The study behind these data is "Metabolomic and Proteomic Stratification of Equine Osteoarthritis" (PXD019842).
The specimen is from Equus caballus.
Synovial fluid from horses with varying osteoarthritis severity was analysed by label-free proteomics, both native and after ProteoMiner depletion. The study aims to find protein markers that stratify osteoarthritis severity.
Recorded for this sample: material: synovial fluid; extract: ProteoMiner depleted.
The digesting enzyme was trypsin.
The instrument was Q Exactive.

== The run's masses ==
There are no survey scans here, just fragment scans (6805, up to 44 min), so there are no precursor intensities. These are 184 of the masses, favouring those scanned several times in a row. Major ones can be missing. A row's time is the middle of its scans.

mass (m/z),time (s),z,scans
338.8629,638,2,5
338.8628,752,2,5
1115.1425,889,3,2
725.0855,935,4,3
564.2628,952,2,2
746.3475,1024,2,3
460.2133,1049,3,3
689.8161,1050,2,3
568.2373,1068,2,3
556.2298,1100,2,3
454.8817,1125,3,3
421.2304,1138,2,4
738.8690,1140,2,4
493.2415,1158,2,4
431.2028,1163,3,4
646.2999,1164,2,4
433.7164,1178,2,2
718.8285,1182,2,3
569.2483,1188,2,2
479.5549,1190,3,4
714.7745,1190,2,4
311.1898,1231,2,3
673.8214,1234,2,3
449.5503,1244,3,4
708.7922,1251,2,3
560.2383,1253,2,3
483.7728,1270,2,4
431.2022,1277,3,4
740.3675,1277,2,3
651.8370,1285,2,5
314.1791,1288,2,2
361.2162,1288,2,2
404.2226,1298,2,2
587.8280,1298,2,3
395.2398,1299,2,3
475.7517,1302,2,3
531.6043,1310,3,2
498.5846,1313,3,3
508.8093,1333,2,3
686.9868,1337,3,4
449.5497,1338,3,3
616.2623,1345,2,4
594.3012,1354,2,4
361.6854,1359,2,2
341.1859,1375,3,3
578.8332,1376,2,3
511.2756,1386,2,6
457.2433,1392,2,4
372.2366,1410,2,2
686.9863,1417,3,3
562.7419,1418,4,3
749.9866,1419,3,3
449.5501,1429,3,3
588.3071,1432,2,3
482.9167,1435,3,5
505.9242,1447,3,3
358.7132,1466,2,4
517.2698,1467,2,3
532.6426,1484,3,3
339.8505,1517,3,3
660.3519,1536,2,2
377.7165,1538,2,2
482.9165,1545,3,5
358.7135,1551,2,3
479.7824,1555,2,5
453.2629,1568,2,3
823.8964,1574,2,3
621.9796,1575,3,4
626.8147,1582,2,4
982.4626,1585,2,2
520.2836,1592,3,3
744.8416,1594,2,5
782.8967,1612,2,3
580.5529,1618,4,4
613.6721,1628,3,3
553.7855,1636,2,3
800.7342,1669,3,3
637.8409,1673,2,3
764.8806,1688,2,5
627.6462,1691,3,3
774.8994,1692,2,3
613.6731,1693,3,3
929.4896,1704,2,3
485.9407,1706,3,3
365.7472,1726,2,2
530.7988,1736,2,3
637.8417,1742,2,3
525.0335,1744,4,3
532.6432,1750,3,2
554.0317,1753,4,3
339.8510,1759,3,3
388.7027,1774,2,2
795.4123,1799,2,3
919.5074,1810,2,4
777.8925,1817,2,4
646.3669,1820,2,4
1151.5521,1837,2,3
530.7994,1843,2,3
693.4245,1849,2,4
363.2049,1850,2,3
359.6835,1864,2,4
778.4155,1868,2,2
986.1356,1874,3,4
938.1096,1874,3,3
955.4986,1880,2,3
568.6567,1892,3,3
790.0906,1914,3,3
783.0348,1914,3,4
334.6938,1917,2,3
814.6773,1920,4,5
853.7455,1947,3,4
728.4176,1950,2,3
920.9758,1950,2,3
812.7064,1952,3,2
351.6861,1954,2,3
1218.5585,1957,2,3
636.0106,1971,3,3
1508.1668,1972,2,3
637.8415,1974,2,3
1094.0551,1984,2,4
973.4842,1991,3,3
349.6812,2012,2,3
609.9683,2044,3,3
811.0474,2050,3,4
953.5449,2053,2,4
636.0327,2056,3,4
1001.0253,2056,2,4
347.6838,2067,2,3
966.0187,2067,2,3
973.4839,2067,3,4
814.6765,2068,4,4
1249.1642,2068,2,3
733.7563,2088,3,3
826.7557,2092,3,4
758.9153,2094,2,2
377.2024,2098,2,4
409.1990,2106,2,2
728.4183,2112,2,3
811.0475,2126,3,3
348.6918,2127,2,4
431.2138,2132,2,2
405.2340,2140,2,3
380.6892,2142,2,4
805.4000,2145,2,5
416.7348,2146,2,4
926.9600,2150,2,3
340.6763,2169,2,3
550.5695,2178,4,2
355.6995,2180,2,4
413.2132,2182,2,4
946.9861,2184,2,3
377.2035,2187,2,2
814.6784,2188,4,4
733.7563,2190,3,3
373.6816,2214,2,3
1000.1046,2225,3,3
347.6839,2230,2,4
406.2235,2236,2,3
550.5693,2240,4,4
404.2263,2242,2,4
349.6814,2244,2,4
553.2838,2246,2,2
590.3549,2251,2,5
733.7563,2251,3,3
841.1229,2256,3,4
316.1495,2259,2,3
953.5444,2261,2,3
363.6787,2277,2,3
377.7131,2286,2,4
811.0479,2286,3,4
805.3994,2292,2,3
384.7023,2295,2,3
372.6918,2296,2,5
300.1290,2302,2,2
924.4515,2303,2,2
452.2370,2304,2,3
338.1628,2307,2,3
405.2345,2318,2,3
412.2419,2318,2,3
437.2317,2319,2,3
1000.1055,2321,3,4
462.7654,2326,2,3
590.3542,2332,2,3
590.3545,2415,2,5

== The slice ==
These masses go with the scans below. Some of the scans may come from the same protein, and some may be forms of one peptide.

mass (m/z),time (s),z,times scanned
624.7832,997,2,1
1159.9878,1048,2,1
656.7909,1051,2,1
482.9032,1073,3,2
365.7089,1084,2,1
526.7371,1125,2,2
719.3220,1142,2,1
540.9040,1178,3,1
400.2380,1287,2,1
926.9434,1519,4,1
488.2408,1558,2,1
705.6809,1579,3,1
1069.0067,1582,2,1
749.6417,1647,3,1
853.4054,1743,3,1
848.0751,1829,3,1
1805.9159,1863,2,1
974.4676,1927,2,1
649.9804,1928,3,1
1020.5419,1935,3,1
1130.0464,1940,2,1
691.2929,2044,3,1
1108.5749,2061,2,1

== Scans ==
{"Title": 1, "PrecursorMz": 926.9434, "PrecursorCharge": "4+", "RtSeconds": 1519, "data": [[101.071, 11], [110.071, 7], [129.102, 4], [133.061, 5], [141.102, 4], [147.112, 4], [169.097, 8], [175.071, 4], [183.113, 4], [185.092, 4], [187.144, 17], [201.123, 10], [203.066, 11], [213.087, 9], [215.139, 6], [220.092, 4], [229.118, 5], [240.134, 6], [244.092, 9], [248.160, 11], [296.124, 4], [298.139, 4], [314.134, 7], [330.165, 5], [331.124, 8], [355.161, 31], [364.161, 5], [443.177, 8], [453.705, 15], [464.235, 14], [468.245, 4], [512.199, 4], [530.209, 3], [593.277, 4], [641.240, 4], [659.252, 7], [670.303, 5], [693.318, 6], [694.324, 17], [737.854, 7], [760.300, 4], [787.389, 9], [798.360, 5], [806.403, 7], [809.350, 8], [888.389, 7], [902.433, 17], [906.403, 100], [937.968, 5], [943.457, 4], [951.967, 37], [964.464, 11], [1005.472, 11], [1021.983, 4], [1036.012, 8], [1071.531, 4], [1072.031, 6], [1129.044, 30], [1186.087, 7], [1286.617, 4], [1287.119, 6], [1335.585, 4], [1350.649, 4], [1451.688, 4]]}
Interpreted peaks: y1 = 147.11; y2 = 248.16; y4 = 464.24; y5 = 593.28; y6 = 694.32; y7 = 809.35; y8 = 906.40; y8^2 = 453.71; y9 = 1005.47; y12 = 1335.59; b2 = 215.14; b3 = 330.17; b6 = 693.32; b7 = 806.40; b16^2 = 902.43; b17^2 = 951.97; b19^2 = 1036.01; b20^2 = 1071.53; b21^2 = 1129.04; b24^2 = 1286.62; b25^2 = 1350.65; y1-H2O = 129.10; y8-H2O = 888.39; b17-NH3^2 = 943.46; a2 = 187.14; internal PA-CO = 141.10; internal PA = 169.10; internal SD-CO = 175.07; internal LS-H2O = 183.11; internal DP-CO = 185.09; internal LS = 201.12; internal SD = 203.07; internal DP = 213.09; internal LD = 229.12; internal PAA = 240.13; internal DQ = 244.09; internal PDT-H2O = 296.12; internal PDT = 314.13; internal SDQ = 331.12; internal PAAD = 355.16; internal PEH = 364.16; internal PDTE = 443.18; internal PAADL = 468.25; internal PDTES = 530.21; internal PDTESE = 659.25; imm(Q) = 101.07; imm(H) = 110.07; b20^2+i = 1072.03; b24^2+i = 1287.12
Proposed peptide: TLDPEHLGQNGVQREEVPAADLSDQVPDTESETK
Confidence: very high
Competing matches: none
Source protein: Complement C3 (C3, A0A9L0RG95)

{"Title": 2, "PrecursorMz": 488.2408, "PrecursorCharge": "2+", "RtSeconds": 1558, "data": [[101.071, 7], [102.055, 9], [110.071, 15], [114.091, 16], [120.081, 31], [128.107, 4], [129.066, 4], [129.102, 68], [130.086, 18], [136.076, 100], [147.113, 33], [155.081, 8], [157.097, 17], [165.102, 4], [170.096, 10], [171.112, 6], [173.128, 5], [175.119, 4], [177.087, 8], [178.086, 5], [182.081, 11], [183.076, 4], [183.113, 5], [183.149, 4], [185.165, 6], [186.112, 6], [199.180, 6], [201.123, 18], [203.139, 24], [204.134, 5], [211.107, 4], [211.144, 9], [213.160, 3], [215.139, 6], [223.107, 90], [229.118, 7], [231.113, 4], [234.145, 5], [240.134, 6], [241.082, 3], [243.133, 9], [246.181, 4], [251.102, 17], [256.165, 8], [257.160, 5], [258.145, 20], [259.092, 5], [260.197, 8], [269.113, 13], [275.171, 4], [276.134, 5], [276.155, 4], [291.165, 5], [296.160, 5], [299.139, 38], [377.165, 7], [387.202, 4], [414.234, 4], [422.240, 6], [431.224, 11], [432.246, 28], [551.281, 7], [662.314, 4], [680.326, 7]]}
Interpreted peaks: y1 = 147.11; y2 = 204.13; y3 = 291.17; y6 = 662.31; b2 = 243.13; y1-H2O = 129.10; y1-NH3 = 130.09; b3-H2O = 296.16; a2 = 215.14; imm(Q) = 101.07; imm(E) = 102.06
Proposed peptide: IEAENQSGK
Confidence: moderate
Competing matches: none
Source protein: Titin (TTN, A0A5F5PKC5), if the peptide is right

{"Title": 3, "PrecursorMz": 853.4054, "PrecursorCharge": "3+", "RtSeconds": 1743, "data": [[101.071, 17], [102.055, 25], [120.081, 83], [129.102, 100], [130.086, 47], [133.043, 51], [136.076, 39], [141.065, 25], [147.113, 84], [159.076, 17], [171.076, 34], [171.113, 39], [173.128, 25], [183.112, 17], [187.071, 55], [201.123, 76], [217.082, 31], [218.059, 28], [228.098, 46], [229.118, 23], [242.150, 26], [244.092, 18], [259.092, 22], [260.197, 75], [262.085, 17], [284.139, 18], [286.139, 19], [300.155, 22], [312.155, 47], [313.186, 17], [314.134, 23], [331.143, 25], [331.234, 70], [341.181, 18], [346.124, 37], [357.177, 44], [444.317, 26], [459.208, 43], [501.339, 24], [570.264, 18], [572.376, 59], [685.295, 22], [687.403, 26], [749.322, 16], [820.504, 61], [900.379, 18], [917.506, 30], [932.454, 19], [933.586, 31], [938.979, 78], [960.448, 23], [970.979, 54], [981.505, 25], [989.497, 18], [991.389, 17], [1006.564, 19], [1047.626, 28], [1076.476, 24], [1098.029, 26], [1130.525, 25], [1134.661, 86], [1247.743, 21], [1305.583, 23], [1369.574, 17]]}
Interpreted peaks: y1 = 147.11; y2 = 260.20; y3 = 331.23; y4 = 444.32; y5 = 501.34; y6 = 572.38; y7 = 687.40; y9 = 981.51; y19^2 = 970.98; b2 = 187.07; b3 = 300.16; b4 = 357.18; y1-H2O = 129.10; y1-NH3 = 130.09; y9-CH4SO = 917.51; y19-CH4SO^2 = 938.98; a2 = 159.08; internal AGL = 242.15; internal DAG = 244.09; internal DIG = 286.14; internal AGLA = 313.19; internal IGC[+57.0215] = 331.14; internal PGSGRD = 570.26; imm(F) = 120.08; imm(C(cam)) = 133.04; imm(Y) = 136.08
Proposed peptide: ADIGC[+57.0215]TPGSGRDYAGVFM[+15.9949]DAGLALK
Confidence: very high
Competing matches: none
Source protein: Complement C3 (C3, A0A9L0RG95)

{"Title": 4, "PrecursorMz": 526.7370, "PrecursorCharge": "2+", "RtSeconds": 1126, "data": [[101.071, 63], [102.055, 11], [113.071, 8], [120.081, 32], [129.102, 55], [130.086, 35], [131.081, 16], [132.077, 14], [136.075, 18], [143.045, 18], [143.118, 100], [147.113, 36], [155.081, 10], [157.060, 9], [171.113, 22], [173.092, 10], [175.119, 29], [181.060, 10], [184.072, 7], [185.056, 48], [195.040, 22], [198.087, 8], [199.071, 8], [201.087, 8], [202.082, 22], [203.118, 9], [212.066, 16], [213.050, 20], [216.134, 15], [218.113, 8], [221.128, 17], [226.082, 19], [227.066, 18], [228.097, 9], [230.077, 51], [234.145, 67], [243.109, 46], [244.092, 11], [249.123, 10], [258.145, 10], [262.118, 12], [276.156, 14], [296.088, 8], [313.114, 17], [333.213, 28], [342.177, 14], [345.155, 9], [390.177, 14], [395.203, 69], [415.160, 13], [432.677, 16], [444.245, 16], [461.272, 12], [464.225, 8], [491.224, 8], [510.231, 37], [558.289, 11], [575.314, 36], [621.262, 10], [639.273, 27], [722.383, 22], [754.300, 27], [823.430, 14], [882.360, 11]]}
Interpreted peaks: y1 = 175.12; y3 = 395.20; y4 = 510.23; y5 = 639.27; y6 = 754.30; y7 = 882.36; b2 = 171.11; y5-H2O = 621.26; y7-H2O^2 = 432.68; a2 = 143.12; imm(Q) = 101.07; imm(E) = 102.06; imm(Y) = 136.08
Proposed peptide: GLQDEDGYR
Confidence: very high
Competing matches: none
Source protein: C4a anaphylatoxin (LOC100059239, A0A9L0R7H5)

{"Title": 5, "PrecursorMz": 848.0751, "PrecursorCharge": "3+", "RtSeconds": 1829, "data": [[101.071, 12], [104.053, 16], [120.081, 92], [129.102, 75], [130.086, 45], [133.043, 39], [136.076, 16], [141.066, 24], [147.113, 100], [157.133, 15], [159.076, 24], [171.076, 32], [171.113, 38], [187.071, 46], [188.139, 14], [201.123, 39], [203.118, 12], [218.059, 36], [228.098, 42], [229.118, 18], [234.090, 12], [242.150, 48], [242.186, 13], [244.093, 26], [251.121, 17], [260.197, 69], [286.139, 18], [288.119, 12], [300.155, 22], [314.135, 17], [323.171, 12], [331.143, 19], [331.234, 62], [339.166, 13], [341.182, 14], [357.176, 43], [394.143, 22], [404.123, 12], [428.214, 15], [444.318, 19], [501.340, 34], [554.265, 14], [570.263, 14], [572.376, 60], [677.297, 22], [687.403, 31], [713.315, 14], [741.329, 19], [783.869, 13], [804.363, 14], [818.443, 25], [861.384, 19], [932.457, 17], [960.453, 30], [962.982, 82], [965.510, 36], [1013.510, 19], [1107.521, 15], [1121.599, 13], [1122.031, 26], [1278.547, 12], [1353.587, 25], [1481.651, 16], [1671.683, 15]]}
Against scan 3, this peptide measures about 15.99 Da lighter. Recurring here: scan 3's b4, y1, y2, y3, y4, y5, y6 and y7. Shifted by that mass, divided by the ion's charge: scan 3's y9 to 965.51, y19^2 to 962.98.
Interpreted peaks: y1 = 147.11; y2 = 260.20; y3 = 331.23; y4 = 444.32; y5 = 501.34; y6 = 572.38; y7 = 687.40; y8 = 818.44; y9 = 965.51; y11 = 1121.60; y19^2 = 962.98; y20^2 = 1013.51; y22^2 = 1122.03; b2 = 187.07; b3 = 300.16; b4 = 357.18; y1-H2O = 129.10; y1-NH3 = 130.09; y2-H2O = 242.19; b4-H2O = 339.17; a2 = 159.08; internal IG = 171.11; internal DI-CO = 201.12; internal GC[+57.0215] = 218.06; internal DI = 229.12; internal AGL = 242.15; internal DAG = 244.09; internal DIG = 286.14; internal IGC[+57.0215] = 331.14; internal FMD = 394.14; internal PGSGRD = 570.26; imm(M) = 104.05; imm(F) = 120.08; imm(C(cam)) = 133.04; imm(Y) = 136.08
Proposed peptide: ADIGC[+57.0215]TPGSGRDYAGVFMDAGLALK
Confidence: very high
Competing matches: none
Source protein: Complement C3 (C3, A0A9L0RG95)

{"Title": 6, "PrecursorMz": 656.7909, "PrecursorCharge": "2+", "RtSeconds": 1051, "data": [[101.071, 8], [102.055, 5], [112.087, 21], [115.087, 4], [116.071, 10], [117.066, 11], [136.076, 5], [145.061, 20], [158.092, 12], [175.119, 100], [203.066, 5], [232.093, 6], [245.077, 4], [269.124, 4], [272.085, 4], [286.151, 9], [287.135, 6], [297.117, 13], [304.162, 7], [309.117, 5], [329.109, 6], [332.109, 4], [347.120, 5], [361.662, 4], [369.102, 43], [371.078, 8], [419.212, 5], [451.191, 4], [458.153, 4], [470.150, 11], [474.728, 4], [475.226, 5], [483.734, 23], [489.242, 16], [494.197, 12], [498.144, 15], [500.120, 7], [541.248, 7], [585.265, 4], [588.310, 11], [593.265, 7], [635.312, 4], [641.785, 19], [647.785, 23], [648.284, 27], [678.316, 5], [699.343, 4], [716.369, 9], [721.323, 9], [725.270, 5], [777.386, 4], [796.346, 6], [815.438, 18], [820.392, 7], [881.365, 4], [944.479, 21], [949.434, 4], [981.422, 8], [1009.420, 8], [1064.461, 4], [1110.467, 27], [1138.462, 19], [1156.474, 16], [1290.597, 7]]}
Interpreted peaks: y1 = 175.12; y2 = 304.16; y4 = 489.24; y5 = 588.31; y6 = 716.37; y7 = 815.44; y8 = 944.48; y9^2 = 541.25; b2 = 145.06; b3 = 232.09; b4 = 369.10; b5 = 498.14; b7 = 725.27; b9 = 881.37; b10 = 1009.42; b11 = 1138.46; y1-NH3 = 158.09; y2-H2O = 286.15; y2-NH3 = 287.14; y6-NH3 = 699.34; y9-NH3 = 1064.46; a2 = 117.07; a5 = 470.15; a10 = 981.42; a11 = 1110.47; prec-H2O^2 = 647.79; prec-NH3^2 = 648.28; imm(Q) = 101.07; imm(E) = 102.06; imm(R-NH3) = 112.09
Proposed peptide: SGSDEVQVGQER with a sodium ion in place of a proton (+21.982 Da); the site is not settled
Confidence: high
Competing matches: none
Source protein: Complement C3 (C3, A0A9L0RG95)

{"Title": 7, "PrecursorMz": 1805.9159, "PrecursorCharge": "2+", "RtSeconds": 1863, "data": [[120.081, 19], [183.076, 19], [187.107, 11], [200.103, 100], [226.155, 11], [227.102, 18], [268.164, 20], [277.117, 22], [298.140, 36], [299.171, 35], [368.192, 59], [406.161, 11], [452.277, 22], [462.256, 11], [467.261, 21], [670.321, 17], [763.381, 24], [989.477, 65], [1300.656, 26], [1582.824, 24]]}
Interpreted peaks: y4 = 462.26; y7 = 763.38; y9 = 989.48; y12 = 1300.66; y15 = 1582.82; b2 = 200.10; b3 = 299.17; b2-NH3 = 183.08; b4-H2O = 368.19; b5-H2O = 467.26; internal VS = 187.11; internal PK = 226.16; internal EP = 227.10; internal LGP = 268.16; internal FE = 277.12; internal AEP = 298.14; internal FEE = 406.16; internal PEAMLQ = 670.32; imm(F) = 120.08
Proposed peptide: AQVSVFEEGAEPEAMLQVLGPKPTLPEATEDTVK
Confidence: low
Competing matches: none
Source protein: Gelsolin (GSN, Q28372), if the peptide is right

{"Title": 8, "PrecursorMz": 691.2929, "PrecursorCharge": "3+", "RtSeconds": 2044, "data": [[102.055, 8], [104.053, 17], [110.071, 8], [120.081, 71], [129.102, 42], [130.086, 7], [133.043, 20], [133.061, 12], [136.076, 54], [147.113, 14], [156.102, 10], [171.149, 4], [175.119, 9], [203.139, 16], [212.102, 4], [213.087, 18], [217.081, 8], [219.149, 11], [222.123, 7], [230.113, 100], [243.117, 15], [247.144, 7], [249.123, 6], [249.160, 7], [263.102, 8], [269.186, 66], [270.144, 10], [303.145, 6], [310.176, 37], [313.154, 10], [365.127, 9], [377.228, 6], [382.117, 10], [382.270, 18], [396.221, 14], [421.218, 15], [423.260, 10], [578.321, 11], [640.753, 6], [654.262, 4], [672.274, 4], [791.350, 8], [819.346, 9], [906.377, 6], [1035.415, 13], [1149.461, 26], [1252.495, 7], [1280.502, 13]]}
Interpreted peaks: y1 = 133.06; y2 = 230.11; b6 = 672.27; b7 = 819.35; b8 = 906.38; b9 = 1035.42; b10 = 1149.46; b11 = 1280.50; b11^2 = 640.75; y2-H2O = 212.10; y2-NH3 = 213.09; b6-H2O = 654.26; a7 = 791.35; internal FGC[+57.0215] = 365.13; imm(E) = 102.06; imm(M) = 104.05; imm(F) = 120.08; imm(C(cam)) = 133.04
Proposed peptide: C[+39.9949]RDLGSFSENMVVFGC[+57.0215]PN
Confidence: very low
Competing matches: none
Source protein: Complement C3 (C3, A0A9L0RG95), if the peptide is right

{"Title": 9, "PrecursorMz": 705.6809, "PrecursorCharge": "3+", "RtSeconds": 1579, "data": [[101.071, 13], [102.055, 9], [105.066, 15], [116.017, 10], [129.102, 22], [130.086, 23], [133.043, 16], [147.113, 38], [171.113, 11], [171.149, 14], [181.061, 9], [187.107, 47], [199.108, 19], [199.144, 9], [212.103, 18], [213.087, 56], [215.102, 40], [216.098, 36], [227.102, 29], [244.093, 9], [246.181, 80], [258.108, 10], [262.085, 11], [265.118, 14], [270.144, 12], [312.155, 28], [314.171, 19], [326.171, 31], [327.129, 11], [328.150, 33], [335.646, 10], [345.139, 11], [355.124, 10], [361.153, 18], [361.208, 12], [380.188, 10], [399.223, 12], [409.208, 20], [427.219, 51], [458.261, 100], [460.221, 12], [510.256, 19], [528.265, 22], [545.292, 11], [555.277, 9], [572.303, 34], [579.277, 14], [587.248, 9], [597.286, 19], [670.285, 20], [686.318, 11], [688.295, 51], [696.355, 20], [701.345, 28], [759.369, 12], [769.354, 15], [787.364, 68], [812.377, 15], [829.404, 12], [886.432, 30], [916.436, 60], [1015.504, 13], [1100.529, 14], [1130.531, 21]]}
Interpreted peaks: y1 = 147.11; y2 = 246.18; y3 = 361.21; y4 = 458.26; y5 = 572.30; y6 = 701.35; y7 = 829.40; y8 = 916.44; y9 = 1015.50; y10 = 1130.53; b2 = 199.11; b3 = 328.15; b4 = 427.22; b5 = 528.27; b6 = 688.30; b7 = 787.36; b8 = 886.43; b10 = 1100.53; y1-H2O = 129.10; y1-NH3 = 130.09; y5-NH3 = 555.28; y7-NH3 = 812.38; b4-H2O = 409.21; b5-H2O = 510.26; b6-H2O = 670.29; b7-H2O = 769.35; a2 = 171.11; a4 = 399.22; a7 = 759.37; internal VV-CO = 171.15; internal VS = 187.11; internal VV = 199.14; internal NP = 212.10; internal PD = 213.09; internal VD = 215.10; internal SQ = 216.10; internal PE = 227.10; internal EN = 244.09; internal QE = 258.11; internal TC[+57.0215] = 262.09; internal PDV = 312.16; internal VVD = 314.17; internal PEV = 326.17; internal NPD = 327.13; internal SQE = 345.14; internal VTC[+57.0215] = 361.15; internal VTC[+57.0215]V = 460.22; internal PEVTC[+57.0215] = 587.25; internal PEVTC[+57.0215]V = 686.32; imm(Q) = 101.07; imm(E) = 102.06; imm(C(cam)) = 133.04
Proposed peptide: TPEVTC[+57.0215]VVVDVSQENPDVK
Confidence: very high
Competing matches: none
Source protein: Immunoglobulin heavy constant mu (IGHM, A0A3Q2I9S7)

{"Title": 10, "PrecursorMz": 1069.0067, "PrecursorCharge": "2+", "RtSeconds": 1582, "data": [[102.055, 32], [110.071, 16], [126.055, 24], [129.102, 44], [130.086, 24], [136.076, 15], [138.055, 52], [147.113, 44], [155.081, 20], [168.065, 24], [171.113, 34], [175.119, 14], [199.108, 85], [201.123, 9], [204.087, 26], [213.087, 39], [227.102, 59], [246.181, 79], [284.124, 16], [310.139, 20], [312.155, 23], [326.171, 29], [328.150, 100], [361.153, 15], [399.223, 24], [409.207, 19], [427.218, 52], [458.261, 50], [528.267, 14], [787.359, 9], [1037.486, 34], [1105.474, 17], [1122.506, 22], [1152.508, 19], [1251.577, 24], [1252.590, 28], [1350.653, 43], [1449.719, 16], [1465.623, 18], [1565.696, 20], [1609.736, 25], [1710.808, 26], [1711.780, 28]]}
Against scan 9, this peptide measures about 21.98 Da heavier. Recurring here: that scan's b2, b3, b4, b5, b7, y1, y2 and y4. Shifted by that mass: that scan's y9 to 1037.49, y10 to 1152.51.
Interpreted peaks: y1 = 147.11; y2 = 246.18; y4 = 458.26; y9 = 1037.49; y10 = 1152.51; y11 = 1251.58; y12 = 1350.65; y13 = 1449.72; y14 = 1609.74; y15 = 1710.81; b2 = 199.11; b3 = 328.15; b4 = 427.22; b5 = 528.27; b7 = 787.36; b14 = 1565.70; y1-H2O = 129.10; y1-NH3 = 130.09; b3-H2O = 310.14; b4-H2O = 409.21; a2 = 171.11; a4 = 399.22; internal VT = 201.12; internal PD = 213.09; internal PE = 227.10; internal PDV = 312.16; internal PEV = 326.17; internal VTC[+57.0215] = 361.15; imm(E) = 102.06; y11+i = 1252.59
Proposed peptide: TPEVTC[+57.0215]VVVDVSQENPDVK, carrying a sodium ion in place of a proton (+21.982 Da) at an undetermined site
Confidence: high
Competing matches: none
Source protein: Immunoglobulin heavy constant mu (IGHM, A0A3Q2I9S7)

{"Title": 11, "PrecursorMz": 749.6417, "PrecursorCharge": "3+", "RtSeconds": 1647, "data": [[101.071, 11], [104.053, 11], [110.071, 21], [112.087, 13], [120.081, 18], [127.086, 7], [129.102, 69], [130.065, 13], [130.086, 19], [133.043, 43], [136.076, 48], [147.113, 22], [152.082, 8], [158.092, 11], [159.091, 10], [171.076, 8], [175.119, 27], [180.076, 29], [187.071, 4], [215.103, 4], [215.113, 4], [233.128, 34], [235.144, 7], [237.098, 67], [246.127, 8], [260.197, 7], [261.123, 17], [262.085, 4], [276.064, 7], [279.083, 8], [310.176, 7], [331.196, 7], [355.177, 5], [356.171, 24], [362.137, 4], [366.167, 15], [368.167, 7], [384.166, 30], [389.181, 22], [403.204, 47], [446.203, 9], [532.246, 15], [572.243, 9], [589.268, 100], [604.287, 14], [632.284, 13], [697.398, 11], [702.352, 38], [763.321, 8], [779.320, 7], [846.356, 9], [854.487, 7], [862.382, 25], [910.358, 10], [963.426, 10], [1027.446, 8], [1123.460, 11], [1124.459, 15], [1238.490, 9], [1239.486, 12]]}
Interpreted peaks: y1 = 175.12; y4 = 403.20; y5 = 532.25; y6 = 589.27; y7 = 702.35; y8 = 862.38; y9 = 963.43; y10 = 1123.46; y11 = 1238.49; b2 = 261.12; b3 = 389.18; b4 = 446.20; b5 = 632.28; b6 = 763.32; b7 = 910.36; b9 = 1124.46; y1-NH3 = 158.09; y2-NH3 = 215.11; y6-NH3 = 572.24; b7-CH4SO = 846.36; a2 = 233.13; a5 = 604.29; internal GE = 187.07; internal VD = 215.10; internal C[+57.0215]T = 262.09; internal DC[+57.0215] = 276.06; internal MM[+15.9949] = 279.08; internal M[+15.9949]VD = 362.14; imm(Q) = 101.07; imm(M) = 104.05; imm(R-NH3) = 112.09; imm(C(cam)) = 133.04; imm(Y) = 136.08; imm(W) = 159.09; y11+i = 1239.49
Proposed peptide: PYQGWMM[+15.9949]VDC[+57.0215]TC[+57.0215]LGEGNGR
Confidence: moderate
Competing matches: PYQGWM[+15.9949]MVDC[+57.0215]TC[+57.0215]LGEGNGR (very low)
Source protein: Fibronectin (FN1, Q28377)

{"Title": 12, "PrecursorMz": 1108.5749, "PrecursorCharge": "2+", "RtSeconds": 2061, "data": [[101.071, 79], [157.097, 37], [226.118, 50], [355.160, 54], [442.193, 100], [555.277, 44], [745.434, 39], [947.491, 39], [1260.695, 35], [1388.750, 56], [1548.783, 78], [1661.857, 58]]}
Interpreted peaks: y6 = 745.43; y8 = 947.49; y11 = 1260.70; y13 = 1388.75; y14 = 1548.78; y15 = 1661.86; b4 = 442.19; b5 = 555.28; a2 = 157.10; internal PQ = 226.12; internal PQE = 355.16; imm(Q) = 101.07
Proposed peptide: SPQELLC[+57.0215]GASLISDRWVLTA
Confidence: high
Competing matches: none
Source protein: Prothrombin (F2, F7BFJ1)

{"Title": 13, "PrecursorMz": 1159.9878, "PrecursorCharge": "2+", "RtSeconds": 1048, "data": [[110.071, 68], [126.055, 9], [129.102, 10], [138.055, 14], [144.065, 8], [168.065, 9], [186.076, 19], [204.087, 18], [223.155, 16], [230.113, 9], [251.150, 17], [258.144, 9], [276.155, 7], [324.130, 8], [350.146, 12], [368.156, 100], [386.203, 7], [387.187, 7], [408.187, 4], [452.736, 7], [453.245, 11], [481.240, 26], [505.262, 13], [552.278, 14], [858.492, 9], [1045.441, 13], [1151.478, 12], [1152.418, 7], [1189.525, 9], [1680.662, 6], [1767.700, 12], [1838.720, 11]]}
Interpreted peaks: y2 = 276.16; y4 = 505.26; y15 = 1680.66; y16 = 1767.70; y17 = 1838.72; b3 = 368.16; b4 = 481.24; b5 = 552.28; b10 = 1152.42; y1-H2O = 129.10; y2-H2O = 258.14; y3-H2O = 386.20; y3-NH3 = 387.19; b3-H2O = 350.15; a4 = 453.25; prec-NH3^2 = 1151.48; internal HL-CO = 223.16; internal QT = 230.11; internal HL = 251.15; imm(H) = 110.07
Proposed peptide: TEHLASC[+57.0215]SEDSTTSSAQTQEK + a sodium ion in place of a proton (+21.982 Da) (site open)
Confidence: low
Competing matches: none
Source protein: Thiol proteinase inhibitor (KNG1, A0A5F5PUE2), if the peptide is right

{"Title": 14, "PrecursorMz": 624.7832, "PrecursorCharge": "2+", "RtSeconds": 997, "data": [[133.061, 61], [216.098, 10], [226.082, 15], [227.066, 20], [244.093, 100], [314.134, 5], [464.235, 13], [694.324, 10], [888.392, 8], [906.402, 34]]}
Compared with scan 1, the neutral mass is about 2456.19 Da lighter. The peaks in common include that scan's y4, y6 and y8.
Interpreted peaks: y4 = 464.24; y6 = 694.32; y8 = 906.40; b2 = 244.09; y8-H2O = 888.39; b2-H2O = 226.08; b2-NH3 = 227.07; a2 = 216.10; internal PDT = 314.13
Proposed peptide: DQVPDTESETK
Confidence: high
Competing matches: none
Source protein: Complement C3 (C3, A0A9L0RG95)

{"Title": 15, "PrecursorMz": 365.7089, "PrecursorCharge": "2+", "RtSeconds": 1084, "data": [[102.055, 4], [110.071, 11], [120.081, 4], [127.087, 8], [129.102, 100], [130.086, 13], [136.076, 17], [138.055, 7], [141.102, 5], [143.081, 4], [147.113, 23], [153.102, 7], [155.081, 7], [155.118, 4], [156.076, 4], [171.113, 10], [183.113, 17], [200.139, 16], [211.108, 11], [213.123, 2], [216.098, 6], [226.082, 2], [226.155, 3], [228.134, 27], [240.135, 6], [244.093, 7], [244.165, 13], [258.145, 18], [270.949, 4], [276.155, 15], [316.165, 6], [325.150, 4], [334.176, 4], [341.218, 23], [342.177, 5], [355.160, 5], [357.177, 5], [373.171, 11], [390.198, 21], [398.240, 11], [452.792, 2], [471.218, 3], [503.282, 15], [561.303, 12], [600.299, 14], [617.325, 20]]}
Interpreted peaks: y1 = 147.11; y4 = 390.20; y5 = 503.28; b2 = 228.13; b3 = 341.22; b4 = 398.24; y1-H2O = 129.10; y1-NH3 = 130.09; y4-NH3 = 373.17; a2 = 200.14; internal GDA = 244.09; internal LGDA = 357.18
Proposed peptide: [+57.0215]-AVLGDAK
Confidence: low
Competing matches: VAAVNEK (very low)
Source protein: C2H2-type domain-containing protein (A0A3Q2IBG6), if the peptide is right

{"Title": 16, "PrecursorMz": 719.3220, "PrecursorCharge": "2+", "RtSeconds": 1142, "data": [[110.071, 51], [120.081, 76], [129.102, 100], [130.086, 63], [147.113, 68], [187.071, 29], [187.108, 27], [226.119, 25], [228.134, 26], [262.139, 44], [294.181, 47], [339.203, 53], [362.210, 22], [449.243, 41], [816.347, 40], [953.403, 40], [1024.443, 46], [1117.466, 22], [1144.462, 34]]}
Interpreted peaks: y1 = 147.11; y2 = 294.18; y7 = 816.35; y8 = 953.40; y9 = 1024.44; b2 = 187.07; b11 = 1144.46; y1-H2O = 129.10; y1-NH3 = 130.09; internal VQ = 228.13; imm(H) = 110.07; imm(F) = 120.08
Proposed peptide: ADVQAHGEGQEFK with a sodium ion in place of a proton (+21.982 Da) (unlocalised)
Confidence: high
Competing matches: none
Source protein: Inter-alpha-trypsin inhibitor heavy chain H1 (ITIH1, A0A9L0S1S1)

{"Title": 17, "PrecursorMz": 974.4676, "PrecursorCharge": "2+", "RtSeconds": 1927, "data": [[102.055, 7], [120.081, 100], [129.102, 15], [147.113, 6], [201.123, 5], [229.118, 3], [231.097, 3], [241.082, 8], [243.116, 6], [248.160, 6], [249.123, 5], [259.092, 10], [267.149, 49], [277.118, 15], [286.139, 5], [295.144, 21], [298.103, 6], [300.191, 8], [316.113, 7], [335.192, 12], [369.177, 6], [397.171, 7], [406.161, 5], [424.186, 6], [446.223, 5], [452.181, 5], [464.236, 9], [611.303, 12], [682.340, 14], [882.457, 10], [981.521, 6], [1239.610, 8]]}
Interpreted peaks: y1 = 147.11; y2 = 248.16; y3 = 335.19; y4 = 464.24; y5 = 611.30; y6 = 682.34; y8 = 882.46; y9 = 981.52; y11 = 1239.61; b2 = 295.14; b3 = 424.19; y1-H2O = 129.10; y4-H2O = 446.22; a2 = 267.15; internal SL = 201.12; internal VE = 229.12; internal EE-CO = 231.10; internal EE-H2O = 241.08; internal FE-CO = 249.12; internal EE = 259.09; internal FE = 277.12; internal EGV = 286.14; internal EEG-H2O = 298.10; internal VSL = 300.19; internal EEG = 316.11; internal FEE = 406.16; imm(E) = 102.06; imm(F) = 120.08
Proposed peptide: FFEEGVEEVSLAFESTK
Confidence: very high
Competing matches: none
Source protein: Apolipoprotein B (APOB, A0A3Q2HRX3)

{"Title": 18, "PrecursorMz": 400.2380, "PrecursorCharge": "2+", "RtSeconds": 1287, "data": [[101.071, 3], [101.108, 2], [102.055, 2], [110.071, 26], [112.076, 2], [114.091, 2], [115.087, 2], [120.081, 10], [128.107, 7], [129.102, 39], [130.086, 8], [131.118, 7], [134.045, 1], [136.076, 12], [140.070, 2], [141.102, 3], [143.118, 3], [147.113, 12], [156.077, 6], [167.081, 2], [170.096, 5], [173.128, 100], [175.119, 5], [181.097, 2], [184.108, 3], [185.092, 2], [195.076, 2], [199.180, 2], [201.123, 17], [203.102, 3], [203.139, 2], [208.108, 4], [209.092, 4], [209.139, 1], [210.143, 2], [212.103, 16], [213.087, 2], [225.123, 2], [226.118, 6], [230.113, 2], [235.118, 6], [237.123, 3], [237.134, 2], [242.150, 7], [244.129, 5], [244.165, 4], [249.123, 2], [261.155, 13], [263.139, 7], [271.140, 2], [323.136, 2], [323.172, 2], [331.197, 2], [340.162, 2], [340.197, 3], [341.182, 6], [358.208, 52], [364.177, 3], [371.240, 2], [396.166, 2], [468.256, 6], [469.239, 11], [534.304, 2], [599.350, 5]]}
Interpreted peaks: y1 = 147.11; y2 = 261.16; y3 = 358.21; y5 = 599.35; b2 = 201.12; y1-H2O = 129.10; y1-NH3 = 130.09; y2-NH3 = 244.13; y3-H2O = 340.20; y3-NH3 = 341.18; y4-H2O = 468.26; y4-NH3 = 469.24; a2 = 173.13; internal PN-CO = 184.11; internal PN = 212.10; internal QP = 226.12; internal LQ = 242.15; internal QPN = 340.16; imm(Q) = 101.07; imm(K) = 101.11
Proposed peptide: SLLQPNK
Confidence: high
Competing matches: none
Source protein: Complement C8 alpha chain (C8A, A0A5F5PQS3)

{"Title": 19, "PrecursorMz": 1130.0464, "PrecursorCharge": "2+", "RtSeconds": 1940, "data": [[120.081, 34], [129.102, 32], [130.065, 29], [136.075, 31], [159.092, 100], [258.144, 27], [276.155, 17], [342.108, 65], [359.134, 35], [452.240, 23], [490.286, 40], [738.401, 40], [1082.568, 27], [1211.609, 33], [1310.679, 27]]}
Interpreted peaks: y2 = 276.16; y4 = 490.29; y6 = 738.40; y10 = 1082.57; y11 = 1211.61; y12 = 1310.68; b3 = 359.13; y1-H2O = 129.10; y2-H2O = 258.14; imm(F) = 120.08; imm(Y) = 136.08; imm(W) = 159.09
Proposed peptide: WGDAGAEYVVESTGVFTTLEK
Confidence: high
Competing matches: none
Source protein: Glyceraldehyde-3-phosphate dehydrogenase (GAPDH, A0A9L0SCR2)

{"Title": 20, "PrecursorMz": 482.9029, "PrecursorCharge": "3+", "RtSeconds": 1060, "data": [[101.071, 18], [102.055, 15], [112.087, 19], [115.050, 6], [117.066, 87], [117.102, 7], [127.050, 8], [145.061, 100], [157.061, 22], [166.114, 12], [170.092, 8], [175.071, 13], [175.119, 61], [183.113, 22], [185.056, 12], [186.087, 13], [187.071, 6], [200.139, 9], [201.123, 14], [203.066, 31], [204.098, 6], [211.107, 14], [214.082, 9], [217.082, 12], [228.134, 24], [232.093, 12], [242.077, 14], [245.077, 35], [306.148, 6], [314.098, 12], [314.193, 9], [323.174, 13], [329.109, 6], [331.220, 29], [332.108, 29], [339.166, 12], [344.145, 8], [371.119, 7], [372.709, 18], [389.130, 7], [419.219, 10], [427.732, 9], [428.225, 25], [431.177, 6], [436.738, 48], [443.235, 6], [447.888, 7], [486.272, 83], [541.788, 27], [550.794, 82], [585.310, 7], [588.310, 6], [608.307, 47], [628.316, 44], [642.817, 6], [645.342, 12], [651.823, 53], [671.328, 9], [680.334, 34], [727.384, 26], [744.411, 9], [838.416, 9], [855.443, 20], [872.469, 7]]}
Relative to scan 6, this peptide measures about 134.12 Da heavier. The peaks in common include scan 6's b2, b3 and y1. Moved by the same mass, divided by the ion's charge: scan 6's y9^2 to 608.31 (y10^2 here).
Interpreted peaks: y1 = 175.12; y2 = 331.22; y2^2 = 166.11; y5 = 645.34; y5^2 = 323.17; y6 = 744.41; y6^2 = 372.71; y7 = 872.47; y7^2 = 436.74; y8^2 = 486.27; y9^2 = 550.79; y10^2 = 608.31; y11^2 = 651.82; y12^2 = 680.33; b2 = 145.06; b3 = 232.09; y2-NH3 = 314.19; y3-NH3 = 443.24; y5-NH3 = 628.32; y6-NH3 = 727.38; y7-NH3 = 855.44; y7-H2O^2 = 427.73; y7-NH3^2 = 428.23; y9-H2O^2 = 541.79; y11-H2O^2 = 642.82; y12-H2O^2 = 671.33; b2-H2O = 127.05; b3-H2O = 214.08; b4-H2O = 329.11; a2 = 117.07; a3 = 204.10; internal SD-CO = 175.07; internal SD-H2O = 185.06; internal GQ = 186.09; internal VQ-CO = 200.14; internal SD = 203.07; internal DE-CO = 217.08; internal VQ = 228.13; internal DE = 245.08; internal SDE-H2O = 314.10; internal SDE = 332.11; internal DEV = 344.15; internal GSDE = 389.13; internal SDEV = 431.18; imm(Q) = 101.07; imm(E) = 102.06; imm(R-NH3) = 112.09
Proposed peptide: SGSDEVQVGQERR
Confidence: very high
Competing matches: none
Source protein: Complement C3 (C3, A0A9L0RG95)

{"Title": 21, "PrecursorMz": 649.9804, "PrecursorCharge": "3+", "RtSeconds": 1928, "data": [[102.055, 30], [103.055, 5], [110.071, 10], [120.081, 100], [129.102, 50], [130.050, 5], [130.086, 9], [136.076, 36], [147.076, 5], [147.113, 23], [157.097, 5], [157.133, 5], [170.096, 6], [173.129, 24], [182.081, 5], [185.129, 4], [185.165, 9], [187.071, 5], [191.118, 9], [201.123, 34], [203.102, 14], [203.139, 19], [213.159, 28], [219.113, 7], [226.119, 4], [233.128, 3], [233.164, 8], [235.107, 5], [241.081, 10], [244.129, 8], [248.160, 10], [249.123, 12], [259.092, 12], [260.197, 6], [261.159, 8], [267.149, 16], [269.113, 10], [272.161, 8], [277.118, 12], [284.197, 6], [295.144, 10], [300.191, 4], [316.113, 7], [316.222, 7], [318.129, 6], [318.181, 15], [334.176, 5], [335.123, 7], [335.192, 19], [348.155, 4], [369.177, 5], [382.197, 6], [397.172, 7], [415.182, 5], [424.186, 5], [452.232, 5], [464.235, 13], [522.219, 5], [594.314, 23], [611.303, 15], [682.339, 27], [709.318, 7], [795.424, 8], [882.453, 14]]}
The same neutral mass as scan 17, at another charge and at about the same time. Shared peaks include that scan's b3, y1, y2, y3, y4, y5, y6 and y8.
Interpreted peaks: y1 = 147.11; y2 = 248.16; y3 = 335.19; y4 = 464.24; y5 = 611.30; y6 = 682.34; y7 = 795.42; y8 = 882.45; b2 = 295.14; b3 = 424.19; b6 = 709.32; y1-H2O = 129.10; y1-NH3 = 130.09; a2 = 267.15; internal SLA = 272.16; internal VSL = 300.19; internal EEG = 316.11; internal EST = 318.13; internal AFE = 348.16; internal EEGV = 415.18; imm(E) = 102.06; imm(F) = 120.08
Proposed peptide: FFEEGVEEVSLAFESTK
Confidence: very high
Competing matches: none
Source protein: Apolipoprotein B (APOB, A0A3Q2HRX3)

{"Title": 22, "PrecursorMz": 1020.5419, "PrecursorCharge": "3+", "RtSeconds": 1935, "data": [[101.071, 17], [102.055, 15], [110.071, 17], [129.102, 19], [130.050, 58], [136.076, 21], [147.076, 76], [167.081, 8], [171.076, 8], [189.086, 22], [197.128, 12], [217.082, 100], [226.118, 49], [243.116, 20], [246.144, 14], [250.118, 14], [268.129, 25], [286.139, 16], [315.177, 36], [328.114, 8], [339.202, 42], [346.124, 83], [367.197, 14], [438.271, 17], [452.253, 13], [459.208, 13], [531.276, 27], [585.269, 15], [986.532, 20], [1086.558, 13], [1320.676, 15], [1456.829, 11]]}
Interpreted peaks: y1 = 147.08; y2 = 246.14; y5 = 531.28; b2 = 217.08; b3 = 346.12; b4 = 459.21; y1-NH3 = 130.05; b3-H2O = 328.11; a2 = 189.09; internal VP = 197.13; internal PQ = 226.12; internal PST-H2O = 268.13; internal PST = 286.14; internal LPQ = 339.20; internal PQLV = 438.27; imm(Q) = 101.07; imm(E) = 102.06; imm(H) = 110.07
Proposed peptide: TDELPQLVTLPHPNLHGPEILDVPSTVQ
Confidence: low
Competing matches: none
Source protein: Fibronectin (FN1, Q28377), if the peptide is right

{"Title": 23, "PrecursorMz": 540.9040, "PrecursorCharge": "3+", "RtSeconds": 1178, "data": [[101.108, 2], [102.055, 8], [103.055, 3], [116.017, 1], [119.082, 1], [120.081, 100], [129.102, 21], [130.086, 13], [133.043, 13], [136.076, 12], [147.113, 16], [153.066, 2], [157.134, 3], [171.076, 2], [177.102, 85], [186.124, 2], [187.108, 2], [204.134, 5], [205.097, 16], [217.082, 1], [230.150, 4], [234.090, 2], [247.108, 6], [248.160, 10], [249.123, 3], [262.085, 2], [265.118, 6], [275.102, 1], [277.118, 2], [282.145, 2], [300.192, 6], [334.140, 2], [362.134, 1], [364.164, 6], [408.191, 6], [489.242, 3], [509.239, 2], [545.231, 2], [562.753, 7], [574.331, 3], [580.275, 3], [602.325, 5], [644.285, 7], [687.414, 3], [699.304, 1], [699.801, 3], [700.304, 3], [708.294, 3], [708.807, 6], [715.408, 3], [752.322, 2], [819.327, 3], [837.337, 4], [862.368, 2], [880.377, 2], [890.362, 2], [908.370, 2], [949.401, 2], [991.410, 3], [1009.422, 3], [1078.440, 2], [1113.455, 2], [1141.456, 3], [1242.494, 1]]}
Interpreted peaks: y1 = 147.11; y2 = 248.16; y3 = 408.19; y4 = 509.24; y5 = 580.28; y7 = 752.32; y10^2 = 562.75; y11^2 = 644.29; y12^2 = 708.81; b2 = 205.10; b3 = 334.14; y1-H2O = 129.10; y1-NH3 = 130.09; y2-H2O = 230.15; y12-H2O^2 = 699.80; a2 = 177.10; internal SE = 217.08; internal TC[+57.0215]-CO = 234.09; internal FE-CO = 249.12; internal TC[+57.0215] = 262.09; internal FE = 277.12; imm(K) = 101.11; imm(E) = 102.06; imm(F) = 120.08; imm(C(cam)) = 133.04; imm(Y) = 136.08; y12-H2O^2+i = 700.30
Proposed peptide: GFEYSERGDATC[+57.0215]TK
Confidence: very high
Competing matches: none
Source protein: Complement factor H (CFH, F7E3H8)

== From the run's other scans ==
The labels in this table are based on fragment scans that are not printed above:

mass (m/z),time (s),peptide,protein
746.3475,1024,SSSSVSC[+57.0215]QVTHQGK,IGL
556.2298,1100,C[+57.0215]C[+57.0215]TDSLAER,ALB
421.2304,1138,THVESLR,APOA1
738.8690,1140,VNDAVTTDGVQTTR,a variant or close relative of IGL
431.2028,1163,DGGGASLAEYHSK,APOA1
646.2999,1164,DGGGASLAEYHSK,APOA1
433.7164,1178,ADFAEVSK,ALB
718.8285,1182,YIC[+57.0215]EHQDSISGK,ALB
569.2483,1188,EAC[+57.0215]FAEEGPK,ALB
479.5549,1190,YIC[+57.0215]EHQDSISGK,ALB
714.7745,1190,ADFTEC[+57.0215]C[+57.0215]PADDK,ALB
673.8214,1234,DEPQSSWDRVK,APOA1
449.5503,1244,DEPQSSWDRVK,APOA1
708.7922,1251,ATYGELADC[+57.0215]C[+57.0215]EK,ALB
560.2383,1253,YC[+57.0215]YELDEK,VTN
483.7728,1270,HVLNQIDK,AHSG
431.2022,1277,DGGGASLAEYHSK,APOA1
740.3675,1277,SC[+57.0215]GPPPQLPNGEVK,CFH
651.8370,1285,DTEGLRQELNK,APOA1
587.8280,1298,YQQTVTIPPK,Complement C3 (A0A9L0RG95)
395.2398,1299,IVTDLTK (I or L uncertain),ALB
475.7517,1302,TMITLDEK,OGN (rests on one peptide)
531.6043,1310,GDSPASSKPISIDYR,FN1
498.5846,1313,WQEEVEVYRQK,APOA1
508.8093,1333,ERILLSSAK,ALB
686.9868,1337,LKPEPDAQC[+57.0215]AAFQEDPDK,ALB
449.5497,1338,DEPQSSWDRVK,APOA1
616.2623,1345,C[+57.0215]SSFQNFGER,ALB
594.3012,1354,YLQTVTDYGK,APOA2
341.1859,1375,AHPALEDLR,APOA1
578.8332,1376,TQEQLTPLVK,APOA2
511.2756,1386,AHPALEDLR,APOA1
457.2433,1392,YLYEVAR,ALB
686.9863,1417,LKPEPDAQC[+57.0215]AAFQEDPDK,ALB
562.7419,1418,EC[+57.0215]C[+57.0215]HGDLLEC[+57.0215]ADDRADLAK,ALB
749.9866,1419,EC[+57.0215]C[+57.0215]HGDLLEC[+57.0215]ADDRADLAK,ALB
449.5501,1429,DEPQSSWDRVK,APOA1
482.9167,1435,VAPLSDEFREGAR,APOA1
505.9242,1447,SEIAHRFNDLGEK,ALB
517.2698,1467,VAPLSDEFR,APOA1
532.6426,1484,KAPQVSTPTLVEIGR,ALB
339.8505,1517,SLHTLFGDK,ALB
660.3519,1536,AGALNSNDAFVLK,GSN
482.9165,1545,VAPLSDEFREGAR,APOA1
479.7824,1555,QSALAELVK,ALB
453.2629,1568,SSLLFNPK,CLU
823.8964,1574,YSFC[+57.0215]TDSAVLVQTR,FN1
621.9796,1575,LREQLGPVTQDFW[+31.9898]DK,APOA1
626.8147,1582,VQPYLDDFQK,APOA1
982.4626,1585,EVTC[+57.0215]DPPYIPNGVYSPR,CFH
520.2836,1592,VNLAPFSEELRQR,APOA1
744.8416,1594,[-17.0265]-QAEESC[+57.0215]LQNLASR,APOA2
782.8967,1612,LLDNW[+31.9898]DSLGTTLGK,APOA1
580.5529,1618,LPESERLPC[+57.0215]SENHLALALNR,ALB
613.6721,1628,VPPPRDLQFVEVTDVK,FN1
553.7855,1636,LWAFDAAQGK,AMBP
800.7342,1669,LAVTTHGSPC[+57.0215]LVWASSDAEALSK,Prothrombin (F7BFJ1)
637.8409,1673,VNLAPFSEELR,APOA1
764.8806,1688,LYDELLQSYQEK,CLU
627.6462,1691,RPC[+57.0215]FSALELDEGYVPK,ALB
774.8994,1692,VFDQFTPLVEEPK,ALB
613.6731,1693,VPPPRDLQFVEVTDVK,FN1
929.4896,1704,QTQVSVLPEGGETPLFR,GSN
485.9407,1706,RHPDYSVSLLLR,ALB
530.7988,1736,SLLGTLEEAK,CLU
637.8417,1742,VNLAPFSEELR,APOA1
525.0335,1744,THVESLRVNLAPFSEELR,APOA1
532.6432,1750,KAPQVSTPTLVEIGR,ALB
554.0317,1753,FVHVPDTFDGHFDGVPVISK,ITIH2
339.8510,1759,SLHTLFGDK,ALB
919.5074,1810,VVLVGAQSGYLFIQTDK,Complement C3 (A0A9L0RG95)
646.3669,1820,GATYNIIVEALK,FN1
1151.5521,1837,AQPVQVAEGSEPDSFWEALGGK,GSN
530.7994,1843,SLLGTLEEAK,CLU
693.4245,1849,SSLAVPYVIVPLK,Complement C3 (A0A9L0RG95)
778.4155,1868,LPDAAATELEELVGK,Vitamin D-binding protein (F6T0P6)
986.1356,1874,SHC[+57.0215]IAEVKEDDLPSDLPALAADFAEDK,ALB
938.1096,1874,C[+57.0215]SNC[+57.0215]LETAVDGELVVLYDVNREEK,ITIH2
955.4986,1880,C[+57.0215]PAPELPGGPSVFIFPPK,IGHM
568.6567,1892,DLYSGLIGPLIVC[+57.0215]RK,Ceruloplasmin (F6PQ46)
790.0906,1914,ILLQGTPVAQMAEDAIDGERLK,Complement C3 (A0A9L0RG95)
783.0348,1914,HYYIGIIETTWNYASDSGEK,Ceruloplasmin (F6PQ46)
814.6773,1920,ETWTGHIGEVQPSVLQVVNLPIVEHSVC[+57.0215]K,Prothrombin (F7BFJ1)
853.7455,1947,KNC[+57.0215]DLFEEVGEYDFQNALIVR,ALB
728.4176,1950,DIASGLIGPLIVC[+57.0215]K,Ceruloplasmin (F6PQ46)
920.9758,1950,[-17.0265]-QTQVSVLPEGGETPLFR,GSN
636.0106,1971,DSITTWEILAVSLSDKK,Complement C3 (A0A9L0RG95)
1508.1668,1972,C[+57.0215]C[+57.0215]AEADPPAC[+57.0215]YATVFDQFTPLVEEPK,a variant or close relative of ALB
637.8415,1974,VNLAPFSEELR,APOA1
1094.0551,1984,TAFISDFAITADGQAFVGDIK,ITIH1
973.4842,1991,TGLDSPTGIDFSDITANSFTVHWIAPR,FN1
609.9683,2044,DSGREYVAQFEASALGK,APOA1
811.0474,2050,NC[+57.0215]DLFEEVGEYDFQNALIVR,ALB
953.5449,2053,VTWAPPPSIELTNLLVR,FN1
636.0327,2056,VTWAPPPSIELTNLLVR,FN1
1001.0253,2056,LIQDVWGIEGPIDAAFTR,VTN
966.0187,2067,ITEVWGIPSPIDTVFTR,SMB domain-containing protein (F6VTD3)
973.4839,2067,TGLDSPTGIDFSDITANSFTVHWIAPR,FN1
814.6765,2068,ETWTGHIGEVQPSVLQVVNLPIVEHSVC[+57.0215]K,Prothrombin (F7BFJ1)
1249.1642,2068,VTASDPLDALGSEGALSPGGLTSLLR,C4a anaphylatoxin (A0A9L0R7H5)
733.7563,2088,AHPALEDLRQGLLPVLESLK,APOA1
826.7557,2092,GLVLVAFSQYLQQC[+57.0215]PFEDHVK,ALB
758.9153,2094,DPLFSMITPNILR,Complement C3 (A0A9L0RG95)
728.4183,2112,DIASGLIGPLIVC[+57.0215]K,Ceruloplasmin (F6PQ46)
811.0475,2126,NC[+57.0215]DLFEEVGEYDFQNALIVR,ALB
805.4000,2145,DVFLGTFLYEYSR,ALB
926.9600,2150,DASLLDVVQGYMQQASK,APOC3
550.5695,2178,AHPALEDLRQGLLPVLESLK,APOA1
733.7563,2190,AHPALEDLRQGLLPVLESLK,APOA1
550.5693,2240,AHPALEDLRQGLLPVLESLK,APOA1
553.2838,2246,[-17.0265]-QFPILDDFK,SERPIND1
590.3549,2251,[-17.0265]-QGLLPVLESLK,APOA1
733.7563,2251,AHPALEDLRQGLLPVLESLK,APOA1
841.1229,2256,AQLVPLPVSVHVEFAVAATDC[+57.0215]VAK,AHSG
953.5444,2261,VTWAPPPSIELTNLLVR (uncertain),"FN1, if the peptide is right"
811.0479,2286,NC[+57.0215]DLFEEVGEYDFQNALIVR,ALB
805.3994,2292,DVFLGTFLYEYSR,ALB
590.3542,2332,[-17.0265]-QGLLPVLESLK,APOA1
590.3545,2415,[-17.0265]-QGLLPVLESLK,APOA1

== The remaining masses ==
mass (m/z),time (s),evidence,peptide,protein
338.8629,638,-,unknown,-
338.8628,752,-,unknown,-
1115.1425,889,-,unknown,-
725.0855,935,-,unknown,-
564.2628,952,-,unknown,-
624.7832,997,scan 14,DQVPDTESETK,Complement C3 (A0A9L0RG95)
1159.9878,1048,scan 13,"TEHLASC[+57.0215]SEDSTTSSAQTQEK plus a sodium ion in place of a proton (+21.982 Da), site not determined (only a guess)","KNG1, if the peptide is right"
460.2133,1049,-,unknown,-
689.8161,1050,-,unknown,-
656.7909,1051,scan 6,SGSDEVQVGQER with a sodium ion in place of a proton (+21.982 Da); the site is not settled,Complement C3 (A0A9L0RG95)
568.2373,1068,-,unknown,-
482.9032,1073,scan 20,SGSDEVQVGQERR,Complement C3 (A0A9L0RG95)
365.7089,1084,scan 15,[+57.0215]-AVLGDAK (only a guess),"C2H2-type domain-containing protein (A0A3Q2IBG6), if the peptide is right"
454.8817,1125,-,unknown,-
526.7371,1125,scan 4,GLQDEDGYR,C4a anaphylatoxin (A0A9L0R7H5)
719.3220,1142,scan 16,ADVQAHGEGQEFK with a sodium ion in place of a proton (+21.982 Da) (unlocalised),ITIH1
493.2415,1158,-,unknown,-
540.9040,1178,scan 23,GFEYSERGDATC[+57.0215]TK,CFH
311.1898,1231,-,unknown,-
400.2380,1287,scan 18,SLLQPNK,C8A
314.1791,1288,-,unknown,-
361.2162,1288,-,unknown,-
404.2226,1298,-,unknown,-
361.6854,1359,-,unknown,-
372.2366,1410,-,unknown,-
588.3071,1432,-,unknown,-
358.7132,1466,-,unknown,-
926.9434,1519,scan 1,TLDPEHLGQNGVQREEVPAADLSDQVPDTESETK,Complement C3 (A0A9L0RG95)
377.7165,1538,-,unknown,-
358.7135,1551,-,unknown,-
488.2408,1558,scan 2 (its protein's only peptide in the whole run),IEAENQSGK (uncertain),"TTN, if the peptide is right (rests on one peptide)"
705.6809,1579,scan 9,TPEVTC[+57.0215]VVVDVSQENPDVK,IGHM
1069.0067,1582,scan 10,"TPEVTC[+57.0215]VVVDVSQENPDVK plus a sodium ion in place of a proton (+21.982 Da), site not determined",IGHM
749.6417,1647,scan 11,PYQGWMM[+15.9949]VDC[+57.0215]TC[+57.0215]LGEGNGR (site uncertain),FN1
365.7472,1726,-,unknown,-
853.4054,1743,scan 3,ADIGC[+57.0215]TPGSGRDYAGVFM[+15.9949]DAGLALK,Complement C3 (A0A9L0RG95)
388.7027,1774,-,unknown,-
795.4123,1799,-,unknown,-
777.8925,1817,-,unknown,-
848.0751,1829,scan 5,ADIGC[+57.0215]TPGSGRDYAGVFMDAGLALK,Complement C3 (A0A9L0RG95)
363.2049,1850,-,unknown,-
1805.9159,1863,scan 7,AQVSVFEEGAEPEAMLQVLGPKPTLPEATEDTVK (uncertain),"GSN, if the peptide is right"
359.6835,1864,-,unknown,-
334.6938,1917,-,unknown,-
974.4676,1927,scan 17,FFEEGVEEVSLAFESTK,APOB
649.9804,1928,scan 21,FFEEGVEEVSLAFESTK,APOB
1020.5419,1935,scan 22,TDELPQLVTLPHPNLHGPEILDVPSTVQ (uncertain),"FN1, if the peptide is right"
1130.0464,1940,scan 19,WGDAGAEYVVESTGVFTTLEK,GAPDH
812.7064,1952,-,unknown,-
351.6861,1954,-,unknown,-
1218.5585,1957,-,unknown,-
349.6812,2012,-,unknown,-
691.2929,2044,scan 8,C[+39.9949]RDLGSFSENMVVFGC[+57.0215]PN (only a guess),"Complement C3 (A0A9L0RG95), if the peptide is right"
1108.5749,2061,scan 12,SPQELLC[+57.0215]GASLISDRWVLTA,Prothrombin (F7BFJ1)
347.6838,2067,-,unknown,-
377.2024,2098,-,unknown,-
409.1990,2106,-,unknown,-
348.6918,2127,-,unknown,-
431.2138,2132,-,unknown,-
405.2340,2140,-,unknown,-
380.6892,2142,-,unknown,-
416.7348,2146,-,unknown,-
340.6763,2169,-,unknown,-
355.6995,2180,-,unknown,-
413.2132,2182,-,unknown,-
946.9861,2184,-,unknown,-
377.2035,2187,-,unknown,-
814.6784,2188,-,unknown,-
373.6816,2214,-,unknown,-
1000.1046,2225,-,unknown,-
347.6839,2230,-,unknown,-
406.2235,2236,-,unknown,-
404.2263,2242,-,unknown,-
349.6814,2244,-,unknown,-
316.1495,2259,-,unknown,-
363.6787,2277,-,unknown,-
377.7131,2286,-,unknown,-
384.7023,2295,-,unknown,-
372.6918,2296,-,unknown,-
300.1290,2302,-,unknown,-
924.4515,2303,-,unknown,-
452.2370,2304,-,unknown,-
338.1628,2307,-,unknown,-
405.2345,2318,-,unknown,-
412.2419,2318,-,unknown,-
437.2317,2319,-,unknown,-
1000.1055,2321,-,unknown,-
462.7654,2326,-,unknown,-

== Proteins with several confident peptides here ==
- Scans 1, 3, 5, 6, 14 and 20: 5 peptides of Complement C3 (C3, A0A9L0RG95). These scans cover residues 695-719, 1019-1052 and 1644-1656 of its 1736 residues. Scan 8 may belong here too.